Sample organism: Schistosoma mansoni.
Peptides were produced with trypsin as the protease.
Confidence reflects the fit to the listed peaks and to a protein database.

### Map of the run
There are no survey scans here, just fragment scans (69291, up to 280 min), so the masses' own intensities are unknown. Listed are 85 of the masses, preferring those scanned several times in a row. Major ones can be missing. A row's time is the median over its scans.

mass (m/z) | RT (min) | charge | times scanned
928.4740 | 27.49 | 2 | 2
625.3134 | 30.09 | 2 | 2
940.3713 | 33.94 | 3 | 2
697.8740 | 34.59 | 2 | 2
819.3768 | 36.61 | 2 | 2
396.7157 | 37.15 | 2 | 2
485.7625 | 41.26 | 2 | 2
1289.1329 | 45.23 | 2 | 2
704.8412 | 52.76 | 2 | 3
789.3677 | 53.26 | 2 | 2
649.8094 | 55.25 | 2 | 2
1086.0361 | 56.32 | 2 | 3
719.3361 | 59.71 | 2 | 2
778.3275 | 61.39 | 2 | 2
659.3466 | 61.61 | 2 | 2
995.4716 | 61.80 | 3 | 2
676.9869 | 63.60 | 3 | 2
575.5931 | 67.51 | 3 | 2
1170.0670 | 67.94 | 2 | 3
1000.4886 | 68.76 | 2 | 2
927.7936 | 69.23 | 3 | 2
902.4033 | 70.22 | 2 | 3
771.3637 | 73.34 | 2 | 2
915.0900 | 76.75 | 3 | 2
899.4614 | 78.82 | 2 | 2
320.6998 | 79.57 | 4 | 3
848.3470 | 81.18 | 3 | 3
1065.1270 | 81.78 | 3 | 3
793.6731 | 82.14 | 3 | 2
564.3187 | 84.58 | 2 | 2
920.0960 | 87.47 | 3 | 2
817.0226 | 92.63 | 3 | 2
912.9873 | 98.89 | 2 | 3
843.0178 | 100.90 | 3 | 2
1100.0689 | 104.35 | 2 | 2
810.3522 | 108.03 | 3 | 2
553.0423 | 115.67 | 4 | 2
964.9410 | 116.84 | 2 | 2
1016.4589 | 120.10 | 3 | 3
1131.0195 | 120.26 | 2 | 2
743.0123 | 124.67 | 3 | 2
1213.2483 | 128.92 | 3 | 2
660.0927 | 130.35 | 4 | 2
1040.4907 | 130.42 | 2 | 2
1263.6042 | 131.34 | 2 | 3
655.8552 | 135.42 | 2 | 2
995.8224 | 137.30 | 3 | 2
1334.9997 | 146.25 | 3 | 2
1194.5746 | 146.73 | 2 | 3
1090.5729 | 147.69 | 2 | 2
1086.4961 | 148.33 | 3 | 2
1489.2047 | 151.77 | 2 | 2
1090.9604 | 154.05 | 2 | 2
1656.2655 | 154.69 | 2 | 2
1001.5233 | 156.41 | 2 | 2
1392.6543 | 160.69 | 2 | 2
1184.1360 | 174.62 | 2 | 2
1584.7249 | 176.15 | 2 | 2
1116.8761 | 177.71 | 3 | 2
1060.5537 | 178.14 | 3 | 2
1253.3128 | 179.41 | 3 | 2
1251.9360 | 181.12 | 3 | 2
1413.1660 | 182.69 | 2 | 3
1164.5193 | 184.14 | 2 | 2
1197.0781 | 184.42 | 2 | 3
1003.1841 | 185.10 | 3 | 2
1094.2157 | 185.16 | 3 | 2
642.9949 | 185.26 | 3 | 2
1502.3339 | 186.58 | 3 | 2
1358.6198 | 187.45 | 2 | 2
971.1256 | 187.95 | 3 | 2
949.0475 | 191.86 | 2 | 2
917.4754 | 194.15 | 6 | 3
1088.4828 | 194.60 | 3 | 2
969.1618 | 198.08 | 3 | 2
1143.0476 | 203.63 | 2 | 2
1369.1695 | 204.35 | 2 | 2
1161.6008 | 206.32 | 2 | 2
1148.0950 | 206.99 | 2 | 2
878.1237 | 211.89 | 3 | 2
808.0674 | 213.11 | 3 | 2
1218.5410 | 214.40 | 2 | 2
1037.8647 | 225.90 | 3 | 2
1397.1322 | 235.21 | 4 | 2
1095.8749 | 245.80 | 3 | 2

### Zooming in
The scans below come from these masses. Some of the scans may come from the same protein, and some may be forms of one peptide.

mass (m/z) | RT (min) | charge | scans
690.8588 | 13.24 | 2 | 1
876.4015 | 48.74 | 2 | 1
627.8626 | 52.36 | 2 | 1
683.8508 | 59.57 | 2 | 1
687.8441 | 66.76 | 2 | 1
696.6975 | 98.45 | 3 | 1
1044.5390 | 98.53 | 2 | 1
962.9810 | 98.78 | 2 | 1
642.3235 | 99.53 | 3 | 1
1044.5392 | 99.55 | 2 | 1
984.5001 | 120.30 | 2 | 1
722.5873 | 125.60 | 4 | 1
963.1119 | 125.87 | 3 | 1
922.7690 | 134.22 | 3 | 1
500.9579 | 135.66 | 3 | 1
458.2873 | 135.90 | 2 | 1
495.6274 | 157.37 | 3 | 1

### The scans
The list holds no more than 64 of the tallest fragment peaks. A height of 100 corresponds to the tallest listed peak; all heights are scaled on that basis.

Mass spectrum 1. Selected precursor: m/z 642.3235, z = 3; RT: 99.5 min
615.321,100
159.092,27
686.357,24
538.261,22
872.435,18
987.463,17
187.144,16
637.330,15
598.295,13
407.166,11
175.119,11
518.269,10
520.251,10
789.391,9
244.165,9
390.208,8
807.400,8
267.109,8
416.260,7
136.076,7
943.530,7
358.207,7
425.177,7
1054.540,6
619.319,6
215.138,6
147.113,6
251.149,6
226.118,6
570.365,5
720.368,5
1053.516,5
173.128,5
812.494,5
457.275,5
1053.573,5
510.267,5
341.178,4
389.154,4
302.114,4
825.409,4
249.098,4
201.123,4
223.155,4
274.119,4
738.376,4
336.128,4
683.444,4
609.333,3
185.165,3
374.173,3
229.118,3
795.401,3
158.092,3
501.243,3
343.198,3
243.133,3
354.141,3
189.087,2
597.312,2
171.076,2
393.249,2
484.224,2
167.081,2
Peak assignments:
m/z 175.12: y1
m/z 390.21: y3
m/z 518.27: y4
m/z 615.32: y5
m/z 686.36: y6
m/z 872.44: y7
m/z 987.46: y8
m/z 267.11: b2
m/z 354.14: b3
m/z 425.18: b4
m/z 538.26: b5
m/z 637.33: b6
m/z 738.38: b7
m/z 825.41: b8
m/z 1053.52: b10
m/z 158.09: y1-17
m/z 501.24: y4-17
m/z 597.31: y5-18
m/z 598.30: y5-17
m/z 249.10: b2-18
m/z 336.13: b3-18
m/z 407.17: b4-18
m/z 520.25: b5-18
m/z 619.32: b6-18
m/z 720.37: b7-18
m/z 807.40: b8-18
m/z 510.27: a5
m/z 609.33: a6
m/z 171.08: internal-TS-18
m/z 173.13: internal-VT-28
m/z 189.09: internal-TS
m/z 201.12: internal-VT
m/z 226.12: internal-PQ
m/z 229.12: internal-ID
m/z 274.12: internal-DW-28
m/z 302.11: internal-DW
m/z 159.09: Imm-W
Interpretation: EHSALVTSIDWAPQTNR (prob. 99%)
From: Actin-related protein 2/3 complex subunit (A0A5K4F1Q8)

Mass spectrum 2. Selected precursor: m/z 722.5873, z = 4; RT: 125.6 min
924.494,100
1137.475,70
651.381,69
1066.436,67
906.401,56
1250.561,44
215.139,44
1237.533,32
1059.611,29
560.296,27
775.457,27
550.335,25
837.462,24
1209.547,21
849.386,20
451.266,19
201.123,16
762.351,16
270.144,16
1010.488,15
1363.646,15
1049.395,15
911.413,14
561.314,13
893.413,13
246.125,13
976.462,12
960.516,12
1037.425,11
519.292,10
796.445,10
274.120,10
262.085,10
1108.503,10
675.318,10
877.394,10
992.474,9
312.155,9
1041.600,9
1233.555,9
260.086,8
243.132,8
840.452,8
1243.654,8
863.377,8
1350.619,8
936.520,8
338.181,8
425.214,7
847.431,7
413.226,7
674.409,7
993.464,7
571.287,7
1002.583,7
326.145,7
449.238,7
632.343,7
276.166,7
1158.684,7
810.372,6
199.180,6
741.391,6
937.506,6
Peak assignments:
m/z 276.17: y2
m/z 413.23: y3
m/z 560.30: y4
m/z 675.32: y5
m/z 762.35: y6
m/z 849.39: y7
m/z 906.40: y8
m/z 1066.44: y9
m/z 1137.48: y10
m/z 1250.56: y11
m/z 1363.65: y12
m/z 270.14: b3-18
m/z 326.15: internal-PNN
m/z 425.21: internal-PNNV
m/z 651.38: internal-PNNVLL
Interpretation: STVTC(+57.02)IDWHPNNVLLAC(+57.02)GSSDFHTR (prob. 90%)
From: Actin-related protein 2/3 complex subunit (A0A5K4F1Q8)
Probably co-isolated: TAGSAGDHLTVVGGGITLTEALK/3 at m/z 723.39, with y6 674.41, y7 775.46, b9 810.37, y10 1002.58, b11 1010.49, y11 1059.61

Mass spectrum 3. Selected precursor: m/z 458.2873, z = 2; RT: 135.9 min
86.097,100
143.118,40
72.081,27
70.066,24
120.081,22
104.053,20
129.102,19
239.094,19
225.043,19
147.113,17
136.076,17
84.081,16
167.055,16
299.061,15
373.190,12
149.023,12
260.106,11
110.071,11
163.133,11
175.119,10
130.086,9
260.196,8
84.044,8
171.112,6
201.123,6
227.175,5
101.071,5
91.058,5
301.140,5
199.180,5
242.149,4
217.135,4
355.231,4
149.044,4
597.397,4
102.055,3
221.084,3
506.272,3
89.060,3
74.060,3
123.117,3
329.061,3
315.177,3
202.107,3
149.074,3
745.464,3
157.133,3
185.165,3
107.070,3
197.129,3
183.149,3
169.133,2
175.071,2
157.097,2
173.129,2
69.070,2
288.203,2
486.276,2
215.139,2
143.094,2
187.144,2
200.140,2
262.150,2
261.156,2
Peak assignments:
m/z 147.11: y1
m/z 260.20: y2
m/z 745.46: y6
m/z 171.11: b2
m/z 129.10: y1-18
m/z 130.09: y1-17
m/z 597.40: y5-17
m/z 143.12: a2
m/z 355.23: internal-QLL
m/z 373.19: internal-LMQ
m/z 486.28: internal-LMQL
m/z 84.04: Imm-Q-17
m/z 84.08: Imm-K-17
m/z 86.10: Imm-L/I
m/z 101.07: Imm-Q
m/z 104.05: Imm-M
Interpretation: GLMQLLLK (prob. 90%)
From: Putative short-chain dehydrogenase/reductase (A0A3Q0KI19)

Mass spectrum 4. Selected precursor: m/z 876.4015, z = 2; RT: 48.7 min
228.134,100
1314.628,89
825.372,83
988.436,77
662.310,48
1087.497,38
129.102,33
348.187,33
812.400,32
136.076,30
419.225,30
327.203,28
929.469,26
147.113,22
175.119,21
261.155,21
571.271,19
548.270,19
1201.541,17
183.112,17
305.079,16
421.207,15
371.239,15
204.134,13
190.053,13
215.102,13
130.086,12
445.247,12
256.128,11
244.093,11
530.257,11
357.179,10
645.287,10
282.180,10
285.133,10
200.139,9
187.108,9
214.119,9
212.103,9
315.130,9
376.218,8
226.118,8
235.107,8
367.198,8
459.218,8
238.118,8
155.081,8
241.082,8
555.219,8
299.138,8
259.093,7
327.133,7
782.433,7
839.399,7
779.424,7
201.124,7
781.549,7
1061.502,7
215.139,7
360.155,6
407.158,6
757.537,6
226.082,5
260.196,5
Peak assignments:
m/z 147.11: y1
m/z 376.22: y3
m/z 929.47: y8
m/z 190.05: b1
m/z 305.08: b2
m/z 129.10: y1-18
m/z 130.09: y1-17
m/z 241.08: b2-64
Interpretation: (+42.01)-M(+15.99)DFENKPNVNETQK (prob. 50%)
From: Synapse differentiation-inducing gene protein 1-like (A0A3Q0KP75), if the peptide is right

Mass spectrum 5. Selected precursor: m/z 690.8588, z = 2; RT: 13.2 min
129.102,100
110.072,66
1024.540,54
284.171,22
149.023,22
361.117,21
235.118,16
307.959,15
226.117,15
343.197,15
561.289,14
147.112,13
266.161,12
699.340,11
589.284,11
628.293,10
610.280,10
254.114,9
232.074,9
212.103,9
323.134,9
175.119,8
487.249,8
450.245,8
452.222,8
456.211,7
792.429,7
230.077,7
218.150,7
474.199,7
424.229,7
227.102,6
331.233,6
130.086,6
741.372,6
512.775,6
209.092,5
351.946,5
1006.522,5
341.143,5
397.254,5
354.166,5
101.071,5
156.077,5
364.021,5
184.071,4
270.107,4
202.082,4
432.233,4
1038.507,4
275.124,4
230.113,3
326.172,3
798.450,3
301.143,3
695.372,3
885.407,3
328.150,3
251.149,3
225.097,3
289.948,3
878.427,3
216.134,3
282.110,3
Peak assignments:
m/z 343.20: y3
m/z 695.37: y6
m/z 792.43: y7
m/z 452.22: b4
m/z 589.28: b5
m/z 1038.51: b9
m/z 326.17: y3-17
m/z 424.23: a4
m/z 101.07: Imm-Q
m/z 110.07: Imm-H
Interpretation: VSQHHPHSKPNL (prob. 90%)
From: Pentatricopeptide repeat-containing protein (G4LYN8)

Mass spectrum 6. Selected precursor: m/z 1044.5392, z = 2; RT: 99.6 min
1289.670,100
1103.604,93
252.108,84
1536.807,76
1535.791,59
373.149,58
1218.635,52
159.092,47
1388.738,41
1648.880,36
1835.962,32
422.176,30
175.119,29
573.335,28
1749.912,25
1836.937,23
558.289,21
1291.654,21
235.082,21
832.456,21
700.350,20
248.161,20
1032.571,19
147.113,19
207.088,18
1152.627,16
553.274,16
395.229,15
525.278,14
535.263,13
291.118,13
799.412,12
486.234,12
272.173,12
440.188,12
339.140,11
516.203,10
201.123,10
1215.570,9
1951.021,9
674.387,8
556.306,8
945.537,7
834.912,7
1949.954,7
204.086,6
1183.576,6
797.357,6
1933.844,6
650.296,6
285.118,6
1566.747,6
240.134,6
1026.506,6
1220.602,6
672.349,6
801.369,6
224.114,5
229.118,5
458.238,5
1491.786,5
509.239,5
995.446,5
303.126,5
Peak assignments:
m/z 175.12: y1
m/z 573.34: y5
m/z 674.39: y6
m/z 832.46: y8
m/z 945.54: y9
m/z 1032.57: y10
m/z 1103.60: y11
m/z 1218.64: y12
m/z 1289.67: y13
m/z 1388.74: y14
m/z 1535.79: y15
m/z 1648.88: y16
m/z 1749.91: y17
m/z 1951.02: y19
m/z 252.11: b2
m/z 339.14: b3
m/z 440.19: b4
m/z 553.27: b5
m/z 700.35: b6
m/z 799.41: b7
m/z 556.31: y5-17
m/z 235.08: b2-17
m/z 422.18: b4-18
m/z 535.26: b5-18
m/z 224.11: a2
m/z 525.28: a5
m/z 672.35: a6
m/z 201.12: internal-SI
m/z 1536.81: y15 isotope
Interpretation: HNSTIFVADASISATPTVTR (prob. 99%)
From: Actin-related protein 2/3 complex subunit (A0A5K4F1Q8)

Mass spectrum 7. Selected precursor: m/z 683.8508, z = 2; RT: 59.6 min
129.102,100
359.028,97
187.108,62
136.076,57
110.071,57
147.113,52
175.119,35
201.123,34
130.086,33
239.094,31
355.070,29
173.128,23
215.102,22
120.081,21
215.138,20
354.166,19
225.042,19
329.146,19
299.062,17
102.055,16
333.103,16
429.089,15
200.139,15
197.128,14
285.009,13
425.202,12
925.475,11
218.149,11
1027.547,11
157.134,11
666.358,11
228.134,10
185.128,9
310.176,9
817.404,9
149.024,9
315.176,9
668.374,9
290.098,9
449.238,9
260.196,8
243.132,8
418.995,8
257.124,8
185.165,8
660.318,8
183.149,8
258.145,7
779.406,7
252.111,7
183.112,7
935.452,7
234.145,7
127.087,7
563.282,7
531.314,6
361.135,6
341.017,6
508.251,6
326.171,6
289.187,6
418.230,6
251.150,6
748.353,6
Peak assignments:
m/z 147.11: y1
m/z 218.15: y2
m/z 289.19: y3
m/z 418.23: y4
m/z 531.31: y5
m/z 668.37: y6
m/z 925.48: y8
m/z 215.10: b2
m/z 329.15: b3
m/z 129.10: y1-18
m/z 130.09: y1-17
m/z 200.14: y2-18
m/z 201.12: y2-17
m/z 779.41: y7-17
m/z 425.20: b4-17
m/z 187.11: a2
m/z 508.25: internal-LEQH
m/z 102.06: Imm-E
m/z 110.07: Imm-H
Interpretation: DVNLEQHLEAAK (prob. 99%)
From: mitogen-activated protein kinase kinase (A0A3Q0KDI9)

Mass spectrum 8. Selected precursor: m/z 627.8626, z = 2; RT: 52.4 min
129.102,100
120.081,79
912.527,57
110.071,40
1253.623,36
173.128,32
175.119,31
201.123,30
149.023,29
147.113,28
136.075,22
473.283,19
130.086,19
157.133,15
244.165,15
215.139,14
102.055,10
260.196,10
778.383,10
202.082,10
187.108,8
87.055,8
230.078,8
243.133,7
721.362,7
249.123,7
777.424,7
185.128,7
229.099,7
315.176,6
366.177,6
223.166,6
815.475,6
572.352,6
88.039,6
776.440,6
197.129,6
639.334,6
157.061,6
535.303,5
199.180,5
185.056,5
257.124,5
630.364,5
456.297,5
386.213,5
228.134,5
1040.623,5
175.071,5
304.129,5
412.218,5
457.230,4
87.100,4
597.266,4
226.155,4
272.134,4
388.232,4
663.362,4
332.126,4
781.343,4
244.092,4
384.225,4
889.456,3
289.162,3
Peak assignments:
m/z 175.12: y1
m/z 289.16: y2
m/z 388.23: y3
m/z 815.48: y7
m/z 912.53: y8
m/z 1040.62: y9
m/z 272.13: y2-17
m/z 88.04: a1
m/z 187.11: a2
m/z 87.06: Imm-N
Interpretation: DVKPSNILVNR (prob. 90%)
From: mitogen-activated protein kinase kinase (A0A3Q0KDI9)

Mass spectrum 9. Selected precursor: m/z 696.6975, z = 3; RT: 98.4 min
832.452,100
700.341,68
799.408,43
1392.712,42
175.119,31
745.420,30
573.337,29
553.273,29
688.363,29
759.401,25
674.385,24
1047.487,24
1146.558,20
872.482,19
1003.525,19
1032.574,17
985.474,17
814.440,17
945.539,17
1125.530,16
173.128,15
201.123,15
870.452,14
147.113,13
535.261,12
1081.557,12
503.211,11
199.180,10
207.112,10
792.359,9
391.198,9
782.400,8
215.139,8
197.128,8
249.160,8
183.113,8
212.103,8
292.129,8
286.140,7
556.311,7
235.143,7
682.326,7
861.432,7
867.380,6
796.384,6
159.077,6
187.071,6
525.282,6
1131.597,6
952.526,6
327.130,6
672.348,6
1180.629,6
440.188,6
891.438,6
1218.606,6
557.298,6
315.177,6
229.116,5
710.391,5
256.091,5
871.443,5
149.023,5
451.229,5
The same neutral mass as scan 6, in a different charge state. The peaks in common include that scan's b6, b7, y1, y5, y6, y8, y9 and y10.
Peak assignments:
m/z 175.12: y1
m/z 573.34: y5
m/z 674.39: y6
m/z 745.42: y7
m/z 832.45: y8
m/z 945.54: y9
m/z 1032.57: y10
m/z 440.19: b4
m/z 553.27: b5
m/z 700.34: b6
m/z 799.41: b7
m/z 870.45: b8
m/z 985.47: b9
m/z 556.31: y5-17
m/z 814.44: y8-18
m/z 759.40: y15-18(2+)
m/z 535.26: b5-18
m/z 682.33: b6-18
m/z 1125.53: b11-18
m/z 672.35: a6
m/z 159.08: internal-AS
m/z 173.13: internal-SI-28
m/z 183.11: internal-SI-18
m/z 187.07: internal-AD
m/z 197.13: internal-TI-18
m/z 201.12: internal-SI
m/z 215.14: internal-TI
m/z 286.14: internal-VAD
Interpretation: HNSTIFVADASISATPTVTR (prob. 99%)
From: Actin-related protein 2/3 complex subunit (A0A5K4F1Q8)

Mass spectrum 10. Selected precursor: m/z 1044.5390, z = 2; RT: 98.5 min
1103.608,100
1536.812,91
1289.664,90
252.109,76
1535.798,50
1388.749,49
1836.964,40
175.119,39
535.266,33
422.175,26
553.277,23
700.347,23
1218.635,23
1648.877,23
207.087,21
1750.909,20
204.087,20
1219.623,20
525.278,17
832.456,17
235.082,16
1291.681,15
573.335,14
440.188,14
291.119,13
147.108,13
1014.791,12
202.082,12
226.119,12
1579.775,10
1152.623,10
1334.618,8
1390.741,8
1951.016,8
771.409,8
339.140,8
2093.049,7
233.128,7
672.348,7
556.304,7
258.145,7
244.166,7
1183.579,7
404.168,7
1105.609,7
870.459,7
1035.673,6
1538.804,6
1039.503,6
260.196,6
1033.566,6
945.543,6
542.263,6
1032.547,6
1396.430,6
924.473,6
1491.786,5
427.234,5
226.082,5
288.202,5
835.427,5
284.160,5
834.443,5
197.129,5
Same precursor as scan 6. The peaks in common include that scan's y9, y11, y12, y13, y14, y15, y16 and y19.
Peak assignments:
m/z 175.12: y1
m/z 573.34: y5
m/z 832.46: y8
m/z 945.54: y9
m/z 1103.61: y11
m/z 1218.64: y12
m/z 1289.66: y13
m/z 1388.75: y14
m/z 1535.80: y15
m/z 1648.88: y16
m/z 1836.96: y18
m/z 1951.02: y19
m/z 252.11: b2
m/z 339.14: b3
m/z 440.19: b4
m/z 553.28: b5
m/z 700.35: b6
m/z 870.46: b8
m/z 556.30: y5-17
m/z 235.08: b2-17
m/z 422.18: b4-18
m/z 535.27: b5-18
m/z 1039.50: b10-17
m/z 525.28: a5
m/z 672.35: a6
m/z 202.08: internal-NS
m/z 1536.81: y15 isotope
Interpretation: HNSTIFVADASISATPTVTR (prob. 99%)
From: Actin-related protein 2/3 complex subunit (A0A5K4F1Q8)

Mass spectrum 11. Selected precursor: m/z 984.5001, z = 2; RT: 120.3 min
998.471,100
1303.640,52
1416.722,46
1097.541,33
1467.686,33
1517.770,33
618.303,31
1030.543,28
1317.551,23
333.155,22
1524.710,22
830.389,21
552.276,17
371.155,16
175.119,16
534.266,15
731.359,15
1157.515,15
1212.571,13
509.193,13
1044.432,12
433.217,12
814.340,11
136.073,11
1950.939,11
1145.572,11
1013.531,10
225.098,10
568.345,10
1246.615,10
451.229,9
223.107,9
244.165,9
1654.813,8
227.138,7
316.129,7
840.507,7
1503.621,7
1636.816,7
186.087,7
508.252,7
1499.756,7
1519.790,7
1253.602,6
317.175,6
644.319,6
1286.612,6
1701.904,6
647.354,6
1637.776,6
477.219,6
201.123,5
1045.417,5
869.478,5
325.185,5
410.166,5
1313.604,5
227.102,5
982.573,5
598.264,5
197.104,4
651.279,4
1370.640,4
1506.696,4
Peak assignments:
m/z 175.12: y1
m/z 644.32: y5
m/z 731.36: y6
m/z 1030.54: y9
m/z 1145.57: y10
m/z 1246.62: y11
m/z 1303.64: y12
m/z 1416.72: y13
m/z 1517.77: y14
m/z 227.14: b2
m/z 451.23: b4
m/z 552.28: b5
m/z 1286.61: y12-17
m/z 1499.76: y14-18
m/z 1636.82: y15-18
m/z 433.22: b4-18
m/z 534.27: b5-18
m/z 647.35: b6-18
Interpretation: (+42.01)-AISHTLGTDSLVSHAFNR (prob. 99%)
From: Actin-related protein 2/3 complex subunit (A0A5K4F1Q8)
Probably co-isolated: QGFLGPGTDVPAPDMGTGPR/2 at m/z 985.47, with b2 186.09, b3 333.16, y6 618.30, y10 998.47, y11 1097.54, y12 1212.57, y14 1370.64, y15 1467.69, y16 1524.71

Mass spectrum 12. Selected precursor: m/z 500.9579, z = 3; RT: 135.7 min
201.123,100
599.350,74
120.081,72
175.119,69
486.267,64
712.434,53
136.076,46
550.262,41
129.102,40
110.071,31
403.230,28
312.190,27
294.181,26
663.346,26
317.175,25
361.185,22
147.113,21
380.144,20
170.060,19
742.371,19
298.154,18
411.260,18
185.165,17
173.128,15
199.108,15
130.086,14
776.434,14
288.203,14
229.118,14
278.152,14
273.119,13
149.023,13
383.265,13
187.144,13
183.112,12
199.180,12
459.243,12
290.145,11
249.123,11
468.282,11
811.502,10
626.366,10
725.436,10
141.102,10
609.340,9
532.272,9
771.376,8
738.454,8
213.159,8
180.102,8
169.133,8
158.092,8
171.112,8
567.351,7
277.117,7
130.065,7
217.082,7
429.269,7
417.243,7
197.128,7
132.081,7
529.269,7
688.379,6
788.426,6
Peak assignments:
m/z 175.12: y1
m/z 290.15: y2
m/z 403.23: y3
m/z 550.26: y4
m/z 663.35: y5
m/z 776.43: y6
m/z 158.09: b2(2+)
m/z 626.37: b5
m/z 725.44: b6
m/z 273.12: y2-17
m/z 486.27: y4-64
m/z 599.35: y5-64
m/z 712.43: y6-64
m/z 811.50: y7-64
m/z 298.15: b2-17
m/z 609.34: b5-17
Interpretation: WKPTLVLLM(+15.99)IDR (prob. 99%)
From: Actin-related protein 2/3 complex subunit (A0A5K4F1Q8)

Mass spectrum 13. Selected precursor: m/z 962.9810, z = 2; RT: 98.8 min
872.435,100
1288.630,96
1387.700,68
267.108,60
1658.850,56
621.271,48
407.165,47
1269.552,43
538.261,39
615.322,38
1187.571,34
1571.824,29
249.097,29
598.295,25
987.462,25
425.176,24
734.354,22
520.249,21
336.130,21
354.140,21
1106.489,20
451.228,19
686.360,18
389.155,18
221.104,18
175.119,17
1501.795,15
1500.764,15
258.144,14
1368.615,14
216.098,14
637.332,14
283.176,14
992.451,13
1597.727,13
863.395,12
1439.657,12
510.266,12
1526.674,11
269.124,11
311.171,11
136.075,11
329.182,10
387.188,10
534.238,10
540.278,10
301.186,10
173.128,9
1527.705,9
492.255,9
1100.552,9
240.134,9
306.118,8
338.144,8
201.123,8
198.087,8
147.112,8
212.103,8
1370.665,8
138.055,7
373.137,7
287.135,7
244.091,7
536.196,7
The same neutral mass as scan 1, at another charge. Recurring here: that scan's b4, b5, b6, y1, y5, y6, y7 and y8.
Peak assignments:
m/z 175.12: y1
m/z 615.32: y5
m/z 686.36: y6
m/z 872.44: y7
m/z 987.46: y8
m/z 1100.55: y9
m/z 1187.57: y10
m/z 1288.63: y11
m/z 1387.70: y12
m/z 1500.76: y13
m/z 1571.82: y14
m/z 1658.85: y15
m/z 267.11: b2
m/z 354.14: b3
m/z 425.18: b4
m/z 538.26: b5
m/z 637.33: b6
m/z 598.30: y5-17
m/z 1370.67: y12-17
m/z 249.10: b2-18
m/z 336.13: b3-18
m/z 407.17: b4-18
m/z 520.25: b5-18
m/z 510.27: a5
m/z 173.13: internal-VT-28
m/z 201.12: internal-VT
Interpretation: EHSALVTSIDWAPQTNR (prob. 99%)
From: Actin-related protein 2/3 complex subunit (A0A5K4F1Q8)
Probably co-isolated: AGSIASAVYNEEISEEEK/2 at m/z 963.45, with y1 147.11, b3 216.10, b4 329.18, y4 534.24, y5 621.27, y6 734.35, y7 863.40, y9 1106.49, y10 1269.55, y11 1368.62, y12 1439.66, y14 1597.73

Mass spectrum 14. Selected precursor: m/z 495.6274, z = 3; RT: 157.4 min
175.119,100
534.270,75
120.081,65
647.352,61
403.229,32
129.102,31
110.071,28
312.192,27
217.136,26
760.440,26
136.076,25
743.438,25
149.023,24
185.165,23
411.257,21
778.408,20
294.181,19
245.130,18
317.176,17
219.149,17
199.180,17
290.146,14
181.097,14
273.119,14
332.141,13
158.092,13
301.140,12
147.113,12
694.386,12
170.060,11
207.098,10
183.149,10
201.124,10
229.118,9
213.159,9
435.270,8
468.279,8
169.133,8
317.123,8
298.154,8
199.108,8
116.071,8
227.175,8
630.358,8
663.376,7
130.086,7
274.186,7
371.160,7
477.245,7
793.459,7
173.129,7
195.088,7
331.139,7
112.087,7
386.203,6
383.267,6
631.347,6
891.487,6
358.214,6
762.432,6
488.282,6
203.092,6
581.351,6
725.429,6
Compared with scan 12, this peptide measures about 15.99 Da lighter. Recurring here: that scan's b2(2+), b6, y1, y2 and y3. Shifted by that mass: scan 12's y4 to 534.27, y5 to 647.35, y6 to 760.44.
Peak assignments:
m/z 175.12: y1
m/z 290.15: y2
m/z 403.23: y3
m/z 534.27: y4
m/z 647.35: y5
m/z 760.44: y6
m/z 158.09: b2(2+)
m/z 725.43: b6
m/z 273.12: y2-17
m/z 386.20: y3-17
m/z 298.15: b2-17
m/z 294.18: internal-PTL-18
m/z 312.19: internal-PTL
m/z 358.21: internal-LLM
m/z 411.26: internal-PTLV
m/z 112.09: Imm-R-17
Interpretation: WKPTLVLLMIDR (prob. 99%)
From: Actin-related protein 2/3 complex subunit (A0A5K4F1Q8)

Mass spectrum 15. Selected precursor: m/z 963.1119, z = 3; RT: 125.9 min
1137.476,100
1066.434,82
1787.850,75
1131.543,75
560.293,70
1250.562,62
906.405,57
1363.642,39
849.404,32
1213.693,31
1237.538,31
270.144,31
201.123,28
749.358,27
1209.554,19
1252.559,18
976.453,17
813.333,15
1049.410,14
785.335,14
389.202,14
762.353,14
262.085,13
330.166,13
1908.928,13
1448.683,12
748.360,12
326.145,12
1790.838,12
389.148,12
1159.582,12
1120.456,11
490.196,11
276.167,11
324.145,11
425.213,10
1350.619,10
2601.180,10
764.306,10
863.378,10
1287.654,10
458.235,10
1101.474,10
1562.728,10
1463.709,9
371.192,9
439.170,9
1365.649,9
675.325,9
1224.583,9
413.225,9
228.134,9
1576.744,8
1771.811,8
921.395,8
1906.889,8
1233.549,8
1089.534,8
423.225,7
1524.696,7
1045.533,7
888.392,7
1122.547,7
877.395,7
Same neutral mass as scan 2, in a different charge state and at about the same time. Recurring here: scan 2's y4, y5, y6, y8, y9, y10, y11 and y12.
Peak assignments:
m/z 276.17: y2
m/z 413.23: y3
m/z 560.29: y4
m/z 675.33: y5
m/z 762.35: y6
m/z 906.41: y8
m/z 1066.43: y9
m/z 1137.48: y10
m/z 1250.56: y11
m/z 1363.64: y12
m/z 1576.74: y14
m/z 1787.85: y16
m/z 389.20: b4
m/z 1524.70: b13
m/z 888.39: y8-18
m/z 1049.41: y9-17
m/z 1120.46: y10-17
m/z 1906.89: y17-18
m/z 270.14: b3-18
m/z 371.19: b4-18
m/z 201.12: internal-TV
m/z 262.09: internal-TC(+57.02)
m/z 324.15: internal-WH
m/z 326.15: internal-PNN
m/z 389.15: internal-C(+57.02)ID
m/z 425.21: internal-PNNV
m/z 439.17: internal-DWH
m/z 490.20: internal-TC(+57.02)ID
Interpretation: STVTC(+57.02)IDWHPNNVLLAC(+57.02)GSSDFHTR (prob. 99%)
From: Actin-related protein 2/3 complex subunit (A0A5K4F1Q8)
Probably co-isolated: YSIGGPGYPIGDSGFPGER/2 at m/z 963.46, with y4 458.24, y7 749.36, y11 1131.54, y14 1448.68, y16 1562.73

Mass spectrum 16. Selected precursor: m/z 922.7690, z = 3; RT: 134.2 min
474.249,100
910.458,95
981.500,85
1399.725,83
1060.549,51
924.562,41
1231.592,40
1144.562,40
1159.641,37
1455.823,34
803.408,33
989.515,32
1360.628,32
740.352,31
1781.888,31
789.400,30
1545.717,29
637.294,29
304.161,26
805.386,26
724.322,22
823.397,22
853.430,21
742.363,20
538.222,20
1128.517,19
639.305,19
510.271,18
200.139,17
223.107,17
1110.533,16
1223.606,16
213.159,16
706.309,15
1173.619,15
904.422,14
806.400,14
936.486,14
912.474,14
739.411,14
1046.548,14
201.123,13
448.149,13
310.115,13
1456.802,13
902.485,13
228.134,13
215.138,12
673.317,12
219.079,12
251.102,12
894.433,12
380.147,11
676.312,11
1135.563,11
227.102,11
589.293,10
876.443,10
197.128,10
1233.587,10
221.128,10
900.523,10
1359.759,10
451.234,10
Peak assignments:
m/z 936.49: y8
m/z 676.31: b6
Interpretation: TNSMNKKNIDHANM(+15.99)VDSNYTNPLK as its M+1 isotope (prob. 20%) / TN(+0.98)SMNKKNIDHANM(+15.99)VDSNYTNPLK (prob. 10%) / AYHEQLSVAEITNAC(+57.02)FEPANQM(+15.99)VK (prob. 5%) / TNSMNKKNIDHAN(+0.98)M(+15.99)VDSNYTNPLK (prob. 5%)
From: Cadherin (A0A5K4FB78), if the peptide is right

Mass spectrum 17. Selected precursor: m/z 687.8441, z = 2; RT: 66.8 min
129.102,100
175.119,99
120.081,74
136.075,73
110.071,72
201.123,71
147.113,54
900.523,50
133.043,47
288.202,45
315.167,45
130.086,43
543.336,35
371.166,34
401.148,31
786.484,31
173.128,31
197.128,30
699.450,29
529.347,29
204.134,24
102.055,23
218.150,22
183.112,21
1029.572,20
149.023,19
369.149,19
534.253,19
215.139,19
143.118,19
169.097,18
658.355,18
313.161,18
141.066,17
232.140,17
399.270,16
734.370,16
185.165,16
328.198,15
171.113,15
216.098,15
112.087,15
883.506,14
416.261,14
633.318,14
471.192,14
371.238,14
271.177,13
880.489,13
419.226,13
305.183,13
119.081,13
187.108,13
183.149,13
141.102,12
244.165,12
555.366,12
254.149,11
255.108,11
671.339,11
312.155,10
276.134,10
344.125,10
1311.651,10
Peak assignments:
m/z 175.12: y1
m/z 288.20: y2
m/z 416.26: y3
m/z 529.35: y4
m/z 699.45: y6
m/z 786.48: y7
m/z 900.52: y8
m/z 1029.57: y9
m/z 271.18: y2-17
m/z 883.51: y8-17
m/z 102.06: Imm-E
m/z 112.09: Imm-R-17
m/z 133.04: Imm-C(cam)
Interpretation: ANC(+57.02)ENSGILQLR (prob. 99%)
From: Ubiquitin-like-conjugating enzyme ATG3 (G4VTM4)

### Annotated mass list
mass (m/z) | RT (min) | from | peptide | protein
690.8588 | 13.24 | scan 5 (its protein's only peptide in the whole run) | VSQHHPHSKPNL | Pentatricopeptide repeat-containing protein (G4LYN8) (rests on one peptide)
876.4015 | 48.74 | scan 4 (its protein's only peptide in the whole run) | (+42.01)-M(+15.99)DFENKPNVNETQK (uncertain) | Synapse differentiation-inducing gene protein 1-like (A0A3Q0KP75), if the peptide is right (rests on one peptide)
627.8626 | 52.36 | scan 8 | DVKPSNILVNR | mitogen-activated protein kinase kinase (A0A3Q0KDI9)
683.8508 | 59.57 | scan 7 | DVNLEQHLEAAK | mitogen-activated protein kinase kinase (A0A3Q0KDI9)
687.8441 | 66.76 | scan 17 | ANC(+57.02)ENSGILQLR | Ubiquitin-like-conjugating enzyme ATG3 (G4VTM4)
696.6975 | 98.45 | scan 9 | HNSTIFVADASISATPTVTR | Actin-related protein 2/3 complex subunit (A0A5K4F1Q8)
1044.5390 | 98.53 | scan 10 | HNSTIFVADASISATPTVTR | Actin-related protein 2/3 complex subunit (A0A5K4F1Q8)
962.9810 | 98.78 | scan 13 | EHSALVTSIDWAPQTNR | Actin-related protein 2/3 complex subunit (A0A5K4F1Q8)
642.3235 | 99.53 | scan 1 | EHSALVTSIDWAPQTNR | Actin-related protein 2/3 complex subunit (A0A5K4F1Q8)
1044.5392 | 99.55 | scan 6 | HNSTIFVADASISATPTVTR | Actin-related protein 2/3 complex subunit (A0A5K4F1Q8)
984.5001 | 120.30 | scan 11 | (+42.01)-AISHTLGTDSLVSHAFNR | Actin-related protein 2/3 complex subunit (A0A5K4F1Q8)
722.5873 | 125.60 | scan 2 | STVTC(+57.02)IDWHPNNVLLAC(+57.02)GSSDFHTR | Actin-related protein 2/3 complex subunit (A0A5K4F1Q8)
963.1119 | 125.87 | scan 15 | STVTC(+57.02)IDWHPNNVLLAC(+57.02)GSSDFHTR | Actin-related protein 2/3 complex subunit (A0A5K4F1Q8)
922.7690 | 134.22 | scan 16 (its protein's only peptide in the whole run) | TNSMNKKNIDHANM(+15.99)VDSNYTNPLK as its M+1 isotope (only a guess) | Cadherin (A0A5K4FB78), if the peptide is right (rests on one peptide)
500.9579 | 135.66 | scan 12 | WKPTLVLLM(+15.99)IDR | Actin-related protein 2/3 complex subunit (A0A5K4F1Q8)
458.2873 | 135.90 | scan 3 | GLMQLLLK | Putative short-chain dehydrogenase/reductase (A0A3Q0KI19)
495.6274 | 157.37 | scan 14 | WKPTLVLLMIDR | Actin-related protein 2/3 complex subunit (A0A5K4F1Q8)

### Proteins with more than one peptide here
- Scans 1, 2, 6, 9, 10, 11, 12, 13, 14 and 15: 5 peptides of Actin-related protein 2/3 complex subunit (A0A5K4F1Q8). These scans cover residues 2-19, 54-70, 91-102, 148-172 and 225-244 of its 373 residues.
- Scans 7 and 8: 2 peptides of mitogen-activated protein kinase kinase (A0A3Q0KDI9). These scans cover residues 313-323 and 404-415 of its 545 residues.